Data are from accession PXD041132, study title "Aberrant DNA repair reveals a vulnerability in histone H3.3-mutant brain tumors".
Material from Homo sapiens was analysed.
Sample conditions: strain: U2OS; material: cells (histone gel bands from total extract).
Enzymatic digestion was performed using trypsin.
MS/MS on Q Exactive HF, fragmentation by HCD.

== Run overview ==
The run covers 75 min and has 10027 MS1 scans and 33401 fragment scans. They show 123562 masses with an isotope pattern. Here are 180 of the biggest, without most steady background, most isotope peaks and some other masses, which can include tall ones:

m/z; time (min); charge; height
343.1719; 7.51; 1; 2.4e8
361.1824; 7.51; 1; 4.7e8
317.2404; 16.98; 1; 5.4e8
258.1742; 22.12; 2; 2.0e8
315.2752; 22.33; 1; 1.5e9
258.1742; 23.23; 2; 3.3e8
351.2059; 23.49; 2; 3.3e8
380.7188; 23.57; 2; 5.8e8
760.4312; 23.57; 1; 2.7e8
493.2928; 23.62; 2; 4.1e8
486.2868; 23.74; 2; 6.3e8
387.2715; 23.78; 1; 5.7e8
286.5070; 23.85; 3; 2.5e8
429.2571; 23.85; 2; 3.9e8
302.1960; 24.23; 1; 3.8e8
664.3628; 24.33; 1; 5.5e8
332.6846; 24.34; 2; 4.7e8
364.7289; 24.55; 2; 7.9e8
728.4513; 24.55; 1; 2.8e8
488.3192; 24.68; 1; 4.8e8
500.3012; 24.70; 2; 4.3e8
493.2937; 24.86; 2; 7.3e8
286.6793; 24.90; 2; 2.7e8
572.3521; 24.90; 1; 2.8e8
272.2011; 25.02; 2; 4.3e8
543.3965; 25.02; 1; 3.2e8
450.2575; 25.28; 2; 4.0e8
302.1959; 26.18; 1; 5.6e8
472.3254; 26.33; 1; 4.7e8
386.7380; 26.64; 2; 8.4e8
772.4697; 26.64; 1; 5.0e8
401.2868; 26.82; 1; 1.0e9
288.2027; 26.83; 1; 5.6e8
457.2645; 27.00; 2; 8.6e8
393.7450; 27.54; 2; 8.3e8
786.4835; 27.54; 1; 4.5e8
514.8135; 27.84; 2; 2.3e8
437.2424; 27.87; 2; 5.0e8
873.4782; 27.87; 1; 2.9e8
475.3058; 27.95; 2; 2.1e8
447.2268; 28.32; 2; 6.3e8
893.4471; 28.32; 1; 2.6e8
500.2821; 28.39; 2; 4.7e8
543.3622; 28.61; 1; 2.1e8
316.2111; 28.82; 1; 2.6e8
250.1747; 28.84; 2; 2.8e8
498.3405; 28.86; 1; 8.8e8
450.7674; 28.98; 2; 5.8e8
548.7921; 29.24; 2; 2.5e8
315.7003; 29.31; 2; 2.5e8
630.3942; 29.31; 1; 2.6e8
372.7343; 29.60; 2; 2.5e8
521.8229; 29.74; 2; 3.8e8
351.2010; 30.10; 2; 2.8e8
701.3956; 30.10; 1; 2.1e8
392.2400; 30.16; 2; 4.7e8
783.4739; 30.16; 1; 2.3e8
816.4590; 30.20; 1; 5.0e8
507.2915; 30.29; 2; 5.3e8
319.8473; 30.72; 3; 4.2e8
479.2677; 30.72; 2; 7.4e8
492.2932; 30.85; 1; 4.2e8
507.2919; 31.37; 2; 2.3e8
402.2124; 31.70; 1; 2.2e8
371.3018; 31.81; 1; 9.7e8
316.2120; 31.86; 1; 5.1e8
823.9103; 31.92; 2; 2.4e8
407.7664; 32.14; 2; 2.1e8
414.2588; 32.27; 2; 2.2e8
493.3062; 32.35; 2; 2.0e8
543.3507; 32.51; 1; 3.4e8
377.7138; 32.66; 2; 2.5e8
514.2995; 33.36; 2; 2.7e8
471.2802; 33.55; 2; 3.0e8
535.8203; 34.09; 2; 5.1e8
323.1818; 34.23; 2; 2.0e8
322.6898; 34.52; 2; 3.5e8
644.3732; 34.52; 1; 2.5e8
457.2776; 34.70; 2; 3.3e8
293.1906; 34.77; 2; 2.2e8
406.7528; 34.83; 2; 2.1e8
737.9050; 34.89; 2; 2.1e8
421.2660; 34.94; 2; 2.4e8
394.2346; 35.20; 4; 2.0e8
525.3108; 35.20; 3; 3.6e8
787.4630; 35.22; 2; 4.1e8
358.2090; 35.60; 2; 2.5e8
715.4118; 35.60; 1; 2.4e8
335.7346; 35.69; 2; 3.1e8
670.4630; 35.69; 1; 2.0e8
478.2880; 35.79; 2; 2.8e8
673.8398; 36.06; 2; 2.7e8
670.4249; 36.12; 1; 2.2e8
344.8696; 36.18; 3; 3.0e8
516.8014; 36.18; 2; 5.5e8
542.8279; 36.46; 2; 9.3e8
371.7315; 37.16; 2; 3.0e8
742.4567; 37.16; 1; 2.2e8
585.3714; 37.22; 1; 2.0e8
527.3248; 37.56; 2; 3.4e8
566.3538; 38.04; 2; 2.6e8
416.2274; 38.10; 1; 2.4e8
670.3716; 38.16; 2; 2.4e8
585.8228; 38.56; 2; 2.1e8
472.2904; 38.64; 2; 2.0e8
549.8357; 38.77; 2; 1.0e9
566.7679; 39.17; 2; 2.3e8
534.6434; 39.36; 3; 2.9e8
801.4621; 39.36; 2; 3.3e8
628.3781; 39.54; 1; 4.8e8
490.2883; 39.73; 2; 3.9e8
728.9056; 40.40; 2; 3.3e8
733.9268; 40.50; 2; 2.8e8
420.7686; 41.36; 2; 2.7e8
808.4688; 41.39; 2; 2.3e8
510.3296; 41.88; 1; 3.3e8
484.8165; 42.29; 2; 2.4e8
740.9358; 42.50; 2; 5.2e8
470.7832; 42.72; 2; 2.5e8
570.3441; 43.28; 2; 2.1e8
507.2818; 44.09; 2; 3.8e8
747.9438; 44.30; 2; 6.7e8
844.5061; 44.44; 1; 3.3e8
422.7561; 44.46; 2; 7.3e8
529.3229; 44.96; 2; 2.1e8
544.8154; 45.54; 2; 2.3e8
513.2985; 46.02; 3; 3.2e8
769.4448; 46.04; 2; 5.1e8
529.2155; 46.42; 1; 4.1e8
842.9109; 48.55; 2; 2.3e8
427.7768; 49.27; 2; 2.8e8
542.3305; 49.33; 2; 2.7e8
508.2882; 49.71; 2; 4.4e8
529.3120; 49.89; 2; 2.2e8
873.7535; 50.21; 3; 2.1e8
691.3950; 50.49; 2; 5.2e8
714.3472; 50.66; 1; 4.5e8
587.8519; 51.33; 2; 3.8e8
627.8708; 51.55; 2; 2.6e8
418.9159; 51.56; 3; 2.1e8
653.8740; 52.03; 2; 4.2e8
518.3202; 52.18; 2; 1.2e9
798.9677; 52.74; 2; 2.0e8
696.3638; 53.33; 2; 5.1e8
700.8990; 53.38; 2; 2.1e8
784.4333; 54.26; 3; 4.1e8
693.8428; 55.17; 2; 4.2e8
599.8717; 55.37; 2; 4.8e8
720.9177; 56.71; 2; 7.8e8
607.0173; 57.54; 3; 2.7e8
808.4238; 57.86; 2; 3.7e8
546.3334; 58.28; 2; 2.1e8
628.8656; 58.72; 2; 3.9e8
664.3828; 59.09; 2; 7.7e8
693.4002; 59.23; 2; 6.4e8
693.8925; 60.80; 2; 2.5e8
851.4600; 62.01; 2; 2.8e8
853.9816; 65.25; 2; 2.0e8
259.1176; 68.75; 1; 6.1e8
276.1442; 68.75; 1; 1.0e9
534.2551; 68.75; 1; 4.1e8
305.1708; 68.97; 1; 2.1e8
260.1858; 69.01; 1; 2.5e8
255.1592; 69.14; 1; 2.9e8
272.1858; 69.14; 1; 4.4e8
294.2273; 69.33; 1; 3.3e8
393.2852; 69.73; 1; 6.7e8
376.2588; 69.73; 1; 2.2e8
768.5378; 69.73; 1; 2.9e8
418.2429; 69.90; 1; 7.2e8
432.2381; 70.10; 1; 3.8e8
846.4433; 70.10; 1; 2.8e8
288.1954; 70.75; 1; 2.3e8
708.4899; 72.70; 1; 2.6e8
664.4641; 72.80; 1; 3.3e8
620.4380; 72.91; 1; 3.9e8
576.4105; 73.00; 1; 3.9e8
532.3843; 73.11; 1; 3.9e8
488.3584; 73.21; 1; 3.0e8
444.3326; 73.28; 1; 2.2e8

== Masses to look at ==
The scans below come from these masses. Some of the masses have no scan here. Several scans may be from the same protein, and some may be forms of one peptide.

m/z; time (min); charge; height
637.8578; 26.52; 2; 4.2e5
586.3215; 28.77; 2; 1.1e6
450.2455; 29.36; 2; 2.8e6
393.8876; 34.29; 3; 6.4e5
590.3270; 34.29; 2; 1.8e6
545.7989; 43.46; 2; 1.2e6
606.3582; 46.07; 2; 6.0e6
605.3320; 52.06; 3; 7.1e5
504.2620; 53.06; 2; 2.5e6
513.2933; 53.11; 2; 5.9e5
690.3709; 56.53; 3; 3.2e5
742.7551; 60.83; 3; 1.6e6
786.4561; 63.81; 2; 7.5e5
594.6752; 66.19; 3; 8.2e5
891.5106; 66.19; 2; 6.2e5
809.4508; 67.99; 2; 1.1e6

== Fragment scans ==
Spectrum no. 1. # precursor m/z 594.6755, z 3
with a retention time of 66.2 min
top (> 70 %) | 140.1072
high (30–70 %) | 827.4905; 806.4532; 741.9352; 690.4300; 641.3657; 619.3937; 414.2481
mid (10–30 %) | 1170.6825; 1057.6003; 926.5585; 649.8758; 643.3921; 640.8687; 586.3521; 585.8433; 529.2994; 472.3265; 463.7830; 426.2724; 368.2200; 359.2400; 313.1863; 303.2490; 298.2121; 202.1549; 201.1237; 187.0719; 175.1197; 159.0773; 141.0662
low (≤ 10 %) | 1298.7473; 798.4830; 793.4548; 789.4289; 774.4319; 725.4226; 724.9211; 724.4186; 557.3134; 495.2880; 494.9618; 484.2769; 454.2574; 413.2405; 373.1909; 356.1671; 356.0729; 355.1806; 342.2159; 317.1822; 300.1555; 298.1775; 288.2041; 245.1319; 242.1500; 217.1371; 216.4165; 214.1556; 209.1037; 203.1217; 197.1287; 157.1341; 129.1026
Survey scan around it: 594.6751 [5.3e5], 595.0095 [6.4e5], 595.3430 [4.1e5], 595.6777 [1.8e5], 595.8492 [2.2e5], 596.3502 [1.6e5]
Marked peaks: a2 = 159.08, y1 = 175.12, b2 = 187.07, HA internal = 209.10, QL-CO internal = 214.16, LM-CO internal = 217.14, QL internal = 242.15, LM internal = 245.13, LK(+56.03) internal = 298.21, b3 = 300.16, K(+56.03)Q internal = 313.19, y2-NH3 = 342.22, y2 = 359.24, QLM internal = 373.19, DLK(+56.03) internal = 413.24, y6++ = 414.25, LK(+56.03)Q internal = 426.27, y7++ = 463.78, y3 = 472.33, b4 = 484.28, y11+++ = 494.96, y8++ = 529.30, K(+56.03)QLM internal = 557.31, y9++ = 585.84, y4 = 619.39, y10-NH3++ = 641.37, y10++ = 649.88, y5 = 690.43, b6 = 725.42, y11++ = 741.94, y12++ = 798.48, y6 = 827.49, y7 = 926.56, y8 = 1057.60, y9 = 1170.68, y10 = 1298.75
Top hit: ADLK(+56.03)QLMVHAFIK(+56.03)R (0.90)
Source protein: Dual specificity mitogen-activated protein kinase kinase 1 (MAP2K1, Q02750)

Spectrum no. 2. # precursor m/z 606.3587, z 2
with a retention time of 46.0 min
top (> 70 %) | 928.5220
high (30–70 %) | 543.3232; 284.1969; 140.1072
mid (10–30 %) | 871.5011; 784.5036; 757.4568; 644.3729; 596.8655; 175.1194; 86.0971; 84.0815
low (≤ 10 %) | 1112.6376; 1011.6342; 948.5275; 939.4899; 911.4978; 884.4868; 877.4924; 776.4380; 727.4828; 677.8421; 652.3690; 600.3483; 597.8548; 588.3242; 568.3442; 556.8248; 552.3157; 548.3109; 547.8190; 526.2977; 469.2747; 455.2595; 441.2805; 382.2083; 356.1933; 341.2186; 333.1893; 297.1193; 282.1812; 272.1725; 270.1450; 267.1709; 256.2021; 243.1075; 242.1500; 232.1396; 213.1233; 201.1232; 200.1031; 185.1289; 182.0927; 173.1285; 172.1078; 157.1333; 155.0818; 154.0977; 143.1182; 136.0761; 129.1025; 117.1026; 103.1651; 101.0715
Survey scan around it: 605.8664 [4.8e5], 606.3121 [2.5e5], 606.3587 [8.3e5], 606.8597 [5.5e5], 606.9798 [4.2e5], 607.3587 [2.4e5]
Marked peaks: imm. L/I = 86.10, y1 = 175.12, y2 = 232.14, K(+56.03)G internal = 242.15, a2 = 256.20, b2-NH3 = 267.17, b2 = 284.20, y3 = 333.19, b3 = 341.22, K(+56.03)GN internal = 356.19, b4 = 455.26, K(+56.03)GNL internal = 469.27, y5-NH3 = 526.30, y5 = 543.32, y10-H2O++ = 547.82, y10-NH3++ = 548.31, y10++ = 556.82, b5 = 568.34, y6 = 644.37, b6-NH3 = 652.37, y7 = 757.46, y8 = 871.50, y9-NH3 = 911.50, y9 = 928.52, y10 = 1112.64
Top hit: VK(+56.03)GNLTPLTGR (0.90)
Source protein: Surfeit locus protein 6 (SURF6, O75683)

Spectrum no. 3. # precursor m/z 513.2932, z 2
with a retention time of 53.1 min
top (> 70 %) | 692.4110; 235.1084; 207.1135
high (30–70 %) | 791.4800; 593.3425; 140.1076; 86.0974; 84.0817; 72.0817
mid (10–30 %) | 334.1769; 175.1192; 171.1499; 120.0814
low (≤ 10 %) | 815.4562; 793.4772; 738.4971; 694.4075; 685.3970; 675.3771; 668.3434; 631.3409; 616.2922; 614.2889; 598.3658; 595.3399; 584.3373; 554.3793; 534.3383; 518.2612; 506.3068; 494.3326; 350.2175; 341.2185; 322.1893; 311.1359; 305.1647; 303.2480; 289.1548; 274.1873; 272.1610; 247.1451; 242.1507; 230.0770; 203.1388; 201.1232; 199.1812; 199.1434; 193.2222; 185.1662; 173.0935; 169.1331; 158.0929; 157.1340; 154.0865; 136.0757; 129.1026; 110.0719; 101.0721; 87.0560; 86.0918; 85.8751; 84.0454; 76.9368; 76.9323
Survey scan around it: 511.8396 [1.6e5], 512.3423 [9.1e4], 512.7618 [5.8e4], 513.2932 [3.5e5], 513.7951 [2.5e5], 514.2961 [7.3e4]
Marked peaks: imm. V = 72.08, imm. F = 120.08, y1-NH3 = 158.09, VV-CO internal = 171.15, y1 = 175.12, VV internal = 199.14, a2 = 207.11, b2 = 235.11, FV internal = 247.15, SK(+56.03) internal = 272.16, y2-NH3 = 305.16, y2 = 322.19, b3 = 334.18, y3 = 506.31, y4 = 593.34, y5 = 692.41, y6 = 791.48
Top hit: SFVVSK(+56.03)FR (0.90)
Source protein: Protein SON (SON, P18583)

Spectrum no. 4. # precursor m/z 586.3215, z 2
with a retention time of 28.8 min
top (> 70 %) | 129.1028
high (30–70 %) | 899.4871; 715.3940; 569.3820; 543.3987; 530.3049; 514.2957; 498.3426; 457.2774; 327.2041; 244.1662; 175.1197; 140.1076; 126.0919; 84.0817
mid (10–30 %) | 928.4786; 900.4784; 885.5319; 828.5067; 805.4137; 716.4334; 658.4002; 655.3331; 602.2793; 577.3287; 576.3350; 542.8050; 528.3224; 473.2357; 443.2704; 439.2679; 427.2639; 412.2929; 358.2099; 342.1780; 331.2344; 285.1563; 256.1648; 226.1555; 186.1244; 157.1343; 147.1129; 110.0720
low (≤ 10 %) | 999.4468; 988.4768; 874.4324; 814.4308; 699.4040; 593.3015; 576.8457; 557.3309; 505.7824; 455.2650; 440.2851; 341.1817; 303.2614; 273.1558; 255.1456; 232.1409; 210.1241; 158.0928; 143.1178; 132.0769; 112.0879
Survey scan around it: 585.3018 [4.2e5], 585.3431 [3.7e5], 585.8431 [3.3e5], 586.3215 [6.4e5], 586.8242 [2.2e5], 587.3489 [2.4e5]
Marked peaks: imm. K-NH3 = 84.08, y1-H2O = 129.10, y1 = 147.11, y2-H2O = 226.16, y2 = 244.17, b3-H2O = 255.15, b3 = 273.16, y3-NH3 = 341.18, y3 = 358.21, b4-H2O = 439.27, b4 = 457.28, y4 = 473.24, y8-NH3++ = 505.78, y8++ = 514.30, y9++ = 542.81, y5 = 602.28, b6 = 699.40, b7 = 814.43, y7 = 899.49, a8 = 900.48, b8 = 928.48
Top hit: SGKK(+56.03)LEDNPK (0.90)
Source protein: Elongation factor 1-alpha 2 (EEF1A2, Q05639)

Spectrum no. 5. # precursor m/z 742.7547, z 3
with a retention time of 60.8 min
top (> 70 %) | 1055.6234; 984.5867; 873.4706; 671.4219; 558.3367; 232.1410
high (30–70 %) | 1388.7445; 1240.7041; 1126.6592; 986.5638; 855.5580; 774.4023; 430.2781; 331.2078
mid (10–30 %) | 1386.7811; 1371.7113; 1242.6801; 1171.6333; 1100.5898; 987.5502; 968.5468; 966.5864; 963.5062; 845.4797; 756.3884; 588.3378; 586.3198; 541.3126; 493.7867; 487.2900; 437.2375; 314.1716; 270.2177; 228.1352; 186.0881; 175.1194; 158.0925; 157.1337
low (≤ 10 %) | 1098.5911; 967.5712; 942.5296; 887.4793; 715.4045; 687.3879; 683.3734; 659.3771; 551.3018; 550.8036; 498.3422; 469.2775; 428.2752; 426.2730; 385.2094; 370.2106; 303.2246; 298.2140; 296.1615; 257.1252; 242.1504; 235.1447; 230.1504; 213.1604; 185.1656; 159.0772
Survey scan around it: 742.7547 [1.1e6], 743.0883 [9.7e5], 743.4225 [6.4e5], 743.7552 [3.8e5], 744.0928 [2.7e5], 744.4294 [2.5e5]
Marked peaks: y1-NH3 = 158.09, b2 = 159.08, y1 = 175.12, VI-CO internal = 185.17, NA internal = 186.09, VI internal = 213.16, IN internal = 228.14, TK internal = 230.15, y2 = 232.14, b5-H2O++ = 235.14, LQ internal = 242.15, NAA internal = 257.13, K(+56.03)L-CO internal = 270.22, EK(+56.03)-H2O internal = 296.16, K(+56.03)L internal = 298.21, EK(+56.03) internal = 314.17, y3 = 331.21, b4-H2O = 370.21, AEK(+56.03) internal = 385.21, K(+56.03)LQ internal = 426.27, y7++ = 428.28, y4 = 430.28, b9++ = 437.24, b5-H2O = 469.28, b5 = 487.29, b10++ = 493.79, y5-NH3 = 541.31, b11++ = 550.80, b11++ 13C = 551.30, y5 = 558.34, b12++ = 586.32, b6 = 588.34, b7 = 659.38, y6 = 671.42, b8-H2O = 756.39, b8 = 774.40, a9 = 845.48, b9 = 873.47, y8-H2O = 966.59, y8-NH3 = 967.57, b10-H2O = 968.55, y8 = 984.59, b10 = 986.56, y9 = 1055.62, b11 = 1100.59, y10 = 1126.66, b12 = 1171.63, y11 = 1240.70, b13 = 1242.68, b14 = 1371.71
Top hit: SATKVTADVINAAEK(+56.03)LQVVGR (0.90)
Source protein: D-3-phosphoglycerate dehydrogenase (PHGDH, O43175)

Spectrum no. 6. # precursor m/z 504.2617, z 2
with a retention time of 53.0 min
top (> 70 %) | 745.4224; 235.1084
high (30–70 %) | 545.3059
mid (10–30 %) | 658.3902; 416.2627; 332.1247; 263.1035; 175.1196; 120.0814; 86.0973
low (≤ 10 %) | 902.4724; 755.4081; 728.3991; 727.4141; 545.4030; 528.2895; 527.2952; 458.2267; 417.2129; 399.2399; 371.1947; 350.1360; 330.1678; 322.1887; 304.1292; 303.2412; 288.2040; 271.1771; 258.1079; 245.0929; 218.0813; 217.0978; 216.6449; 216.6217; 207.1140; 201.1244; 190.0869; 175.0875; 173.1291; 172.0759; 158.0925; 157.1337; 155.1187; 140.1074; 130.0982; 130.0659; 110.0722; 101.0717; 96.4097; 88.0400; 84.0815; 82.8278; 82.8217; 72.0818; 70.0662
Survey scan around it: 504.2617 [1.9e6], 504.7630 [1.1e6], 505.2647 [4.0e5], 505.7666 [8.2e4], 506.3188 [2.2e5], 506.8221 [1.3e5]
Marked peaks: imm. L/I = 86.10, a1 = 88.04, imm. Q = 101.07, imm. F = 120.08, y1-NH3 = 158.09, SL-CO internal = 173.13, y1 = 175.12, SL internal = 201.12, a2 = 235.11, b2-H2O = 245.09, EQ internal = 258.11, b2 = 263.10, y2-NH3 = 271.18, y2 = 288.20, SLE internal = 330.17, b3-H2O = 332.12, b3 = 350.14, LEQ internal = 371.19, y3-NH3 = 399.24, y3 = 416.26, SLEQ internal = 458.23, y4-H2O = 527.30, y4 = 545.31, y5 = 658.39, y6-H2O = 727.41, y6-NH3 = 728.40, y6 = 745.42
Top hit: DFSLEQLR (0.99)
Source protein: Membrane-associated progesterone receptor component 2 (PGRMC2, O15173)

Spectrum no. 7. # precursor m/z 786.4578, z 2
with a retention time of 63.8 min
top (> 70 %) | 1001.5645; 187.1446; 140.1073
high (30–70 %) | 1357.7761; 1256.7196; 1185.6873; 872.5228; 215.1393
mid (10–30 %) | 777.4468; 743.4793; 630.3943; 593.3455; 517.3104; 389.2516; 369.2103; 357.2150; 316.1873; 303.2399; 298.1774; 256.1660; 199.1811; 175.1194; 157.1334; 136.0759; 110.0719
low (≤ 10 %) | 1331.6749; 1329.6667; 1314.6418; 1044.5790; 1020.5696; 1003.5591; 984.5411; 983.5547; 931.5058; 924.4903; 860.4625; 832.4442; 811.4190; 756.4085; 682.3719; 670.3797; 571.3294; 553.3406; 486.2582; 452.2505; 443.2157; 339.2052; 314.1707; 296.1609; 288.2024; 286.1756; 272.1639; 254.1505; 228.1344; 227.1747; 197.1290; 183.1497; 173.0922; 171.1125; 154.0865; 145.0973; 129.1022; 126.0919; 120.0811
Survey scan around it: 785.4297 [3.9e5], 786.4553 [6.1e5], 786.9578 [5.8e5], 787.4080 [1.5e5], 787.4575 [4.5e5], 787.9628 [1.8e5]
Marked peaks: TA-CO internal = 145.10, TA internal = 173.09, y1 = 175.12, a2 = 187.14, b2-H2O = 197.13, LL-CO internal = 199.18, b2 = 215.14, LL internal = 227.17, AK(+56.03) internal = 256.17, LTA internal = 286.18, y2 = 288.20, K(+56.03)E-H2O internal = 296.16, b3-H2O = 298.18, K(+56.03)E internal = 314.17, b3 = 316.19, TAK(+56.03)-H2O internal = 339.21, TAK(+56.03) internal = 357.22, b4-H2O = 369.21, y3 = 389.25, K(+56.03)EE internal = 443.22, TAK(+56.03)E internal = 486.26, y4 = 517.31, b5-H2O = 553.34, y9++ = 593.35, y5 = 630.39, y11-H2O++ = 670.38, b6-H2O = 682.37, y6 = 743.48, prec-H2O++ = 777.45, b7-H2O = 811.42, y7 = 872.52, y8-H2O = 983.55, y8-NH3 = 984.54, y8 = 1001.56, y9 = 1185.69, y10 = 1256.72, y11 = 1357.78
Top hit: TLTAK(+56.03)EELLQTLR (0.90)
Source protein: Cytoplasmic tRNA 2-thiolation protein 2 (CTU2, Q2VPK5)

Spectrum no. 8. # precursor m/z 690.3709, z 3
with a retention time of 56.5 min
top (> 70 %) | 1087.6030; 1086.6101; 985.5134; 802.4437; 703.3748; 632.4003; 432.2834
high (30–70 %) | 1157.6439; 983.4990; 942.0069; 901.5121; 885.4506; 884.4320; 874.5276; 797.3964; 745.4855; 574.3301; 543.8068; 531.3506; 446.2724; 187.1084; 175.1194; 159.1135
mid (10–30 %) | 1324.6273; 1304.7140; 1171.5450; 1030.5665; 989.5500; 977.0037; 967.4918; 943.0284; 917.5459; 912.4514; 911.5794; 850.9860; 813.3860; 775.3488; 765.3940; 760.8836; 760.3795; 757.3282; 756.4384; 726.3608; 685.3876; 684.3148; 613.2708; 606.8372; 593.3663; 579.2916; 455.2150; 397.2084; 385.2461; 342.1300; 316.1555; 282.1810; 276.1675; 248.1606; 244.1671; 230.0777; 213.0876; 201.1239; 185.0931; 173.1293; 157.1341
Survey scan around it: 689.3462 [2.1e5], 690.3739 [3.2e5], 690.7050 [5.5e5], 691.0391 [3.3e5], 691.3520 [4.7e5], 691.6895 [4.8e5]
Marked peaks: a2 = 159.11, SL-CO internal = 173.13, PD-CO internal = 185.09, b2 = 187.11, SL internal = 201.12, PD internal = 213.09, y2 = 248.16, b3-H2O = 282.18, PDE internal = 342.13, TVK(+56.03) internal = 385.25, b4-H2O = 397.21, y3 = 432.28, PDEL internal = 455.22, y4 = 531.35, y9++ = 543.81, y5 = 632.40, y6 = 745.49, b14-H2O++ = 760.88, b7 = 765.39, y7 = 874.53, y15++ = 885.45, b8 = 912.45, y16++ = 942.01, y17-NH3++ = 977.00, b9 = 983.50, y17++ = 985.51, y8 = 989.55, y9 = 1086.61, y10 = 1157.64, y11 = 1304.71, b12 = 1324.63
Top hit: VSLDVNHFAPDELTVK(+56.03)TK (0.90)
Source protein: Heat shock protein beta-1 (HSPB1, P04792)

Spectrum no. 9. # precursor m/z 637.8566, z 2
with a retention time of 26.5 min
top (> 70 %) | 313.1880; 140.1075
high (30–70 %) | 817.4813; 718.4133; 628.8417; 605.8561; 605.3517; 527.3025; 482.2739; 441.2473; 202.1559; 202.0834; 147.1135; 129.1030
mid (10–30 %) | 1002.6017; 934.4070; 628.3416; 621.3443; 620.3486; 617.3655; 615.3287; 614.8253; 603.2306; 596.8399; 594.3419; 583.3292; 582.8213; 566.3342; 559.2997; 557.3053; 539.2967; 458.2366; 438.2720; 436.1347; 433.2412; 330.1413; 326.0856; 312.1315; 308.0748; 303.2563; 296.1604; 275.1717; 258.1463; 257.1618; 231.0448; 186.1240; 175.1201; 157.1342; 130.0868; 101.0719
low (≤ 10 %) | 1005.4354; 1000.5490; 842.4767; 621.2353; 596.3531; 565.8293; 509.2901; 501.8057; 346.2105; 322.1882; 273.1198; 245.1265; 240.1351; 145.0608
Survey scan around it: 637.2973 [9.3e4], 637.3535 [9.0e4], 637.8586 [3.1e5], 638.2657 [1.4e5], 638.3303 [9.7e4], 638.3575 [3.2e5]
Marked peaks: imm. Q = 101.07, y1-H2O = 129.10, y1-NH3 = 130.09, b2 = 145.06, y1 = 147.11, b3 = 202.08, a4 = 245.13, y2-H2O = 257.16, y2-NH3 = 258.15, b4 = 273.12, y2 = 275.17, b5-H2O = 312.13, b5 = 330.14, y3 = 346.21, y4 = 433.24, b6 = 458.24, y9++ = 501.81, b7-H2O = 539.30, b7 = 557.31, y11++ = 565.83, y11++ 13C = 566.33, y12++ = 594.34, y5 = 617.37, y6 = 718.41, y7 = 817.48, b9 = 842.48, b11 = 1000.55, y9 = 1002.60
Top hit: SGGAGKVTK(+56.03)SAQK (0.90)
Source protein: Elongation factor 1-alpha 2 (EEF1A2, Q05639)

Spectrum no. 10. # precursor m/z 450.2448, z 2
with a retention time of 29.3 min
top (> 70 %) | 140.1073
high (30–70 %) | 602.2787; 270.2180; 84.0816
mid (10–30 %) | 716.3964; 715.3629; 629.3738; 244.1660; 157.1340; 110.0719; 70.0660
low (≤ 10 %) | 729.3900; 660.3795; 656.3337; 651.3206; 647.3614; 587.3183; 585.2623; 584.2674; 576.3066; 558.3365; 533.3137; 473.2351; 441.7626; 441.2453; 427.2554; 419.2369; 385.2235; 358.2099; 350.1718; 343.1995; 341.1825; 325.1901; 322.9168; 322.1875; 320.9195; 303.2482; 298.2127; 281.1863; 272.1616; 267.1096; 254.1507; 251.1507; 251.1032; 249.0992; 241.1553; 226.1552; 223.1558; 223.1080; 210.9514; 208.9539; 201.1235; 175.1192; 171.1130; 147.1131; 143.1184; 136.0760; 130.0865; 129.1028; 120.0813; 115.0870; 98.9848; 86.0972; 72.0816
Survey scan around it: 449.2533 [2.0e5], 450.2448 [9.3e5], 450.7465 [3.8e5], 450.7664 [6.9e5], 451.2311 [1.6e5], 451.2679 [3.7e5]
Against scan 4, the neutral mass is about 272.15 Da lighter. The peaks in common include that scan's y1, y2, y3, y4 and y5. Shifted by that mass: scan 4's b6 to 427.26 (b3 here).
Marked peaks: imm. P = 70.07, imm. K-NH3 = 84.08, imm. L/I = 86.10, y1-H2O = 129.10, y1-NH3 = 130.09, y1 = 147.11, a1 = 157.13, y2-H2O = 226.16, y2 = 244.17, a2 = 270.22, b2-NH3 = 281.19, b2 = 298.21, y3-NH3 = 341.18, y3 = 358.21, b3 = 427.26, prec-H2O++ = 441.25, y4 = 473.24, y5-H2O = 584.27, y5 = 602.28, y6 = 715.36
Top hit: K(+56.03)LEDNPK (0.90)
Source protein: Elongation factor 1-alpha 2 (EEF1A2, Q05639)

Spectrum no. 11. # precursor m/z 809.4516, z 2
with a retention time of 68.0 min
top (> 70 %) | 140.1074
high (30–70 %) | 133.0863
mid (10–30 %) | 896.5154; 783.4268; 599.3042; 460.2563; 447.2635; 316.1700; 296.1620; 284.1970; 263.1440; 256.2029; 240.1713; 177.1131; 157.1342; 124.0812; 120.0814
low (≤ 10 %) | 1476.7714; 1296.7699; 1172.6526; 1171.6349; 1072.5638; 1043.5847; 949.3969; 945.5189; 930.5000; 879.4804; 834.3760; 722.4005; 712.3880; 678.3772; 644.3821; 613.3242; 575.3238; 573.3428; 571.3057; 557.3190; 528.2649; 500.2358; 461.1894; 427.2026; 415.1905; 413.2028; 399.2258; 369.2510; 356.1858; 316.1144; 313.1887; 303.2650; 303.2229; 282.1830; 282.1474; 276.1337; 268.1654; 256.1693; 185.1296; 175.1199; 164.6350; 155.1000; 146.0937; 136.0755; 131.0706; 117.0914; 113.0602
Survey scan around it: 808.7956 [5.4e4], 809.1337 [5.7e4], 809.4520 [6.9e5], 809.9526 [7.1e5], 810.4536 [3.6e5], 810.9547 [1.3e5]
Marked peaks: imm. F = 120.08, a1 = 157.13, a2 = 256.20, y2 = 263.14, b2 = 284.20, DEA internal = 316.11, AIAL internal = 369.25, b3 = 399.23, y3 = 447.26, FQK(+56.03) internal = 460.26, b4 = 528.26, a5 = 571.31, LFQK(+56.03) internal = 573.34, y4 = 575.32, b5 = 599.30, b11++ = 678.38, b6 = 712.39, y5 = 722.40, b7 = 783.43, b8-NH3 = 879.48, b8 = 896.52, b9 = 1043.58, b10 = 1171.63
Top hit: K(+56.03)VDEAIALFQK(+56.03)ML (0.70) / (+56.03)-KVDEAIALFQK(+56.03)ML (0.20)
These differ only in where the modification sits.
Source protein: Valine--tRNA ligase (VARS1, P26640)

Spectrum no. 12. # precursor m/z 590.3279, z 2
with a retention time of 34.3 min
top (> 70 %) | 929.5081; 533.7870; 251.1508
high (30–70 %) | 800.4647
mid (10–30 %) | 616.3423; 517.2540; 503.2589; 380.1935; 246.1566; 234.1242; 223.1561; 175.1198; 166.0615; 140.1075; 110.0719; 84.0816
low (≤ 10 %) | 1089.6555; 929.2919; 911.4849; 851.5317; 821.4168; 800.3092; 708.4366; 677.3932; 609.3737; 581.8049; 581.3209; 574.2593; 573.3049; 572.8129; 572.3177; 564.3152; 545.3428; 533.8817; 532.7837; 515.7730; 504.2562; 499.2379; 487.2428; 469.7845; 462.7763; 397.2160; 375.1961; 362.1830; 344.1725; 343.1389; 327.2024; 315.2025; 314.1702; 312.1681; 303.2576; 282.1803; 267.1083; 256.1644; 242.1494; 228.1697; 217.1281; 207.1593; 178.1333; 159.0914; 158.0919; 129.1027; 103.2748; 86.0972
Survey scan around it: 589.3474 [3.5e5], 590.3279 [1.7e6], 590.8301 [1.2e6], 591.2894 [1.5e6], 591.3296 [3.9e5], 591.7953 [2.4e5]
Marked peaks: imm. L/I = 86.10, imm. H = 110.07, y1-NH3 = 158.09, y1 = 175.12, a2 = 223.16, IQ internal = 242.15, y2 = 246.16, b2 = 251.15, HE internal = 267.11, EK(+56.03) internal = 314.17, b3-H2O = 362.18, y3 = 375.20, b3 = 380.19, y4 = 503.26, y8++ = 533.79, b4 = 564.32, prec-H2O++ = 581.32, y5 = 616.34, b5 = 677.39, y6 = 800.46, y7 = 929.51
Top hit: LHEK(+56.03)IQEAR (0.90)
Source protein: Surfeit locus protein 6 (SURF6, O75683)

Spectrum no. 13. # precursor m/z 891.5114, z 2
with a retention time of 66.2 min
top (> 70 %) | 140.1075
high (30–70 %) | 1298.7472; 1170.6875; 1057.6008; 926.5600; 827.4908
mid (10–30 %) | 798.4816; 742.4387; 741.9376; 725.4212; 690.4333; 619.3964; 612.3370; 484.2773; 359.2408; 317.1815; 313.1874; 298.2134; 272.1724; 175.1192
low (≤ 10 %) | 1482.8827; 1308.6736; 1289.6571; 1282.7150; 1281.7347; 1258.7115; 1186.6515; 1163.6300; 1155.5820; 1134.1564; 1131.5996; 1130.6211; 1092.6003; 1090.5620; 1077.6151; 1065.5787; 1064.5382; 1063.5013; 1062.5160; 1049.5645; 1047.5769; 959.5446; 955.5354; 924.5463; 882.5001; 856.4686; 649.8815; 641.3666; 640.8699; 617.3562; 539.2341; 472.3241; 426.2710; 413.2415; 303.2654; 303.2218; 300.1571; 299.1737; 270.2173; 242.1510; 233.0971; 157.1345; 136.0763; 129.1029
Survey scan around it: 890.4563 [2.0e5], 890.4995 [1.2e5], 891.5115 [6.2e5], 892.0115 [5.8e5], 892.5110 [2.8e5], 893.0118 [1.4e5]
Same neutral mass as scan 1, at another charge and at about the same time. Recurring here: scan 1's y6, y7, y8, y9, y10, y10++, y11++ and y12++.
Marked peaks: y1 = 175.12, QL internal = 242.15, LK(+56.03)-CO internal = 270.22, LK(+56.03) internal = 298.21, b3 = 300.16, K(+56.03)Q internal = 313.19, y2 = 359.24, DLK(+56.03) internal = 413.24, LK(+56.03)Q internal = 426.27, y3 = 472.32, b4 = 484.28, b5 = 612.34, y4 = 619.40, y10-NH3++ = 641.37, y10++ = 649.88, y5 = 690.43, b6 = 725.42, y11++ = 741.94, y11++ 13C = 742.44, y12++ = 798.48, y6 = 827.49, b7 = 856.47, prec-H2O++ = 882.50, y7 = 926.56, b8 = 955.54, y8 = 1057.60, b9 = 1092.60, b10 = 1163.63, y9 = 1170.69, y10-NH3 = 1281.73, y10 = 1298.75, y11 = 1482.88
Top hit: ADLK(+56.03)QLMVHAFIK(+56.03)R (0.90)
Source protein: Dual specificity mitogen-activated protein kinase kinase 1 (MAP2K1, Q02750)

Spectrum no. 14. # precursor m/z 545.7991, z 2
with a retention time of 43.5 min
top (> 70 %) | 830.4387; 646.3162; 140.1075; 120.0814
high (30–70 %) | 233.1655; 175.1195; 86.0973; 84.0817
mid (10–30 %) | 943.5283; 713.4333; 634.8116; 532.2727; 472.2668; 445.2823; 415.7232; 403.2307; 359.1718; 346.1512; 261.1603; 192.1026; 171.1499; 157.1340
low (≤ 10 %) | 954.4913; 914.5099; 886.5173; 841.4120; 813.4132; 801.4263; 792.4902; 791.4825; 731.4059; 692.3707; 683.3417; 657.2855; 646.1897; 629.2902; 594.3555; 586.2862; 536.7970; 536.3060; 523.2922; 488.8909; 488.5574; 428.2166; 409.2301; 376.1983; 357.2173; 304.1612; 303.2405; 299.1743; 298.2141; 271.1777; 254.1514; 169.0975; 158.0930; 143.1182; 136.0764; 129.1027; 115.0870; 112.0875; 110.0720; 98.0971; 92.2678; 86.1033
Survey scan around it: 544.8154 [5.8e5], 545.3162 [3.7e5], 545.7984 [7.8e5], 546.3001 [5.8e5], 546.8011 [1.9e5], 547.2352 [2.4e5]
Marked peaks: imm. L/I = 86.10, imm. R-NH3 = 112.09, imm. F = 120.08, y1-NH3 = 158.09, y1 = 175.12, a2 = 233.17, b2 = 261.16, K(+56.03)N-CO internal = 271.18, LK(+56.03) internal = 298.21, K(+56.03)N internal = 299.17, y2 = 304.16, y3 = 403.23, y6++ = 415.72, K(+56.03)NE internal = 428.22, b3 = 445.28, y7++ = 472.27, y4 = 532.27, prec-H2O++ = 536.80, y5-NH3 = 629.29, y5 = 646.32, y6-NH3 = 813.41, y6 = 830.44, y7 = 943.53
Top hit: FLK(+56.03)NEVER (0.90)
Source protein: Coiled-coil domain-containing protein 6 (CCDC6, Q16204)

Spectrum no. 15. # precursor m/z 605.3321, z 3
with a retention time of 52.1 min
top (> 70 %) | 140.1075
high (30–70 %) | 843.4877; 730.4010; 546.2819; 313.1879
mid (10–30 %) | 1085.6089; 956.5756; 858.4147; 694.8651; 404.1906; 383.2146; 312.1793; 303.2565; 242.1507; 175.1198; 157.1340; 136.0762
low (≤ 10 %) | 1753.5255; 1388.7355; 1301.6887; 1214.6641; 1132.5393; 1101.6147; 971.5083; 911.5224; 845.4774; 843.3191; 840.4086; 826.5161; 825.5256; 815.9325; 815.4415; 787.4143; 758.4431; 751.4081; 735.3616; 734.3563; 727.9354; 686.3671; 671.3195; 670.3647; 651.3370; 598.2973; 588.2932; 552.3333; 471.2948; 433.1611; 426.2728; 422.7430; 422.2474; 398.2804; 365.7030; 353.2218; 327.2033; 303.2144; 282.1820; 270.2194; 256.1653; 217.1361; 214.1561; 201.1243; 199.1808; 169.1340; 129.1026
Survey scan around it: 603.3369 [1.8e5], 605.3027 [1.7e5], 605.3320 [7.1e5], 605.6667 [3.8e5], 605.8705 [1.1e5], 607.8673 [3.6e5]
Marked peaks: imm. Y = 136.08, a1 = 157.13, y1 = 175.12, IS internal = 201.12, a2 = 214.16, b2 = 242.15, y2 = 312.18, b3 = 313.19, y5++ = 365.70, y3 = 383.21, a4 = 398.28, y6++ = 422.25, b4 = 426.27, SSEE internal = 433.16, y4 = 546.28, y11++ = 694.87, y5 = 730.40, y12++ = 751.41, y14++ = 815.44, b8-H2O = 840.41, y6 = 843.49, b8 = 858.41, y7 = 956.58, b9 = 971.51, y8 = 1085.61, y9 = 1214.66, y10 = 1301.69, y11 = 1388.74
Top hit: K(+56.03)GAISSEEIIK(+56.03)YAHR (0.55) / (+56.03)-KGAISSEEIIK(+56.03)YAHR (0.30)
These differ only in where the modification sits.
Source protein: Mediator of RNA polymerase II transcription subunit 4 (MED4, Q9NPJ6)

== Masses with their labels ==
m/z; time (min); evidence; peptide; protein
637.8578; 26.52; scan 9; SGGAGKVTK(+56.03)SAQK; EEF1A2
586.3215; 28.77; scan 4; SGKK(+56.03)LEDNPK; EEF1A2
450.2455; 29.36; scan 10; K(+56.03)LEDNPK; EEF1A2
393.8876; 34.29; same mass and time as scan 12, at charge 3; LHEK(+56.03)IQEAR; SURF6
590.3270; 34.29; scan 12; LHEK(+56.03)IQEAR; SURF6
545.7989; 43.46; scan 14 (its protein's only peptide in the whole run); FLK(+56.03)NEVER; CCDC6 (rests on one peptide)
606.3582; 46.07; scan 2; VK(+56.03)GNLTPLTGR; SURF6
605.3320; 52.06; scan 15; K(+56.03)GAISSEEIIK(+56.03)YAHR (site uncertain); MED4
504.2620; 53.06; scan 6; DFSLEQLR; PGRMC2
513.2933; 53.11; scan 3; SFVVSK(+56.03)FR; SON
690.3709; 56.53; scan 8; VSLDVNHFAPDELTVK(+56.03)TK; HSPB1
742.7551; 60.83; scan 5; SATKVTADVINAAEK(+56.03)LQVVGR; PHGDH
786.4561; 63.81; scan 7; TLTAK(+56.03)EELLQTLR; CTU2
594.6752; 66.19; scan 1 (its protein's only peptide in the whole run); ADLK(+56.03)QLMVHAFIK(+56.03)R; MAP2K1 (rests on one peptide)
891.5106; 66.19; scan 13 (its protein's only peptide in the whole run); ADLK(+56.03)QLMVHAFIK(+56.03)R; MAP2K1 (rests on one peptide)
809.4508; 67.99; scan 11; K(+56.03)VDEAIALFQK(+56.03)ML (site uncertain); VARS1

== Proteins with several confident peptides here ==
- Scans 2 and 12: 2 peptides of Surfeit locus protein 6 (SURF6, O75683). These scans cover residues 121-129 and 224-234 of its 361 residues.
- Scans 4, 9 and 10: 3 peptides of Elongation factor 1-alpha 2 (EEF1A2, Q05639). These scans cover residues 383-392 and 445-457 of its 463 residues.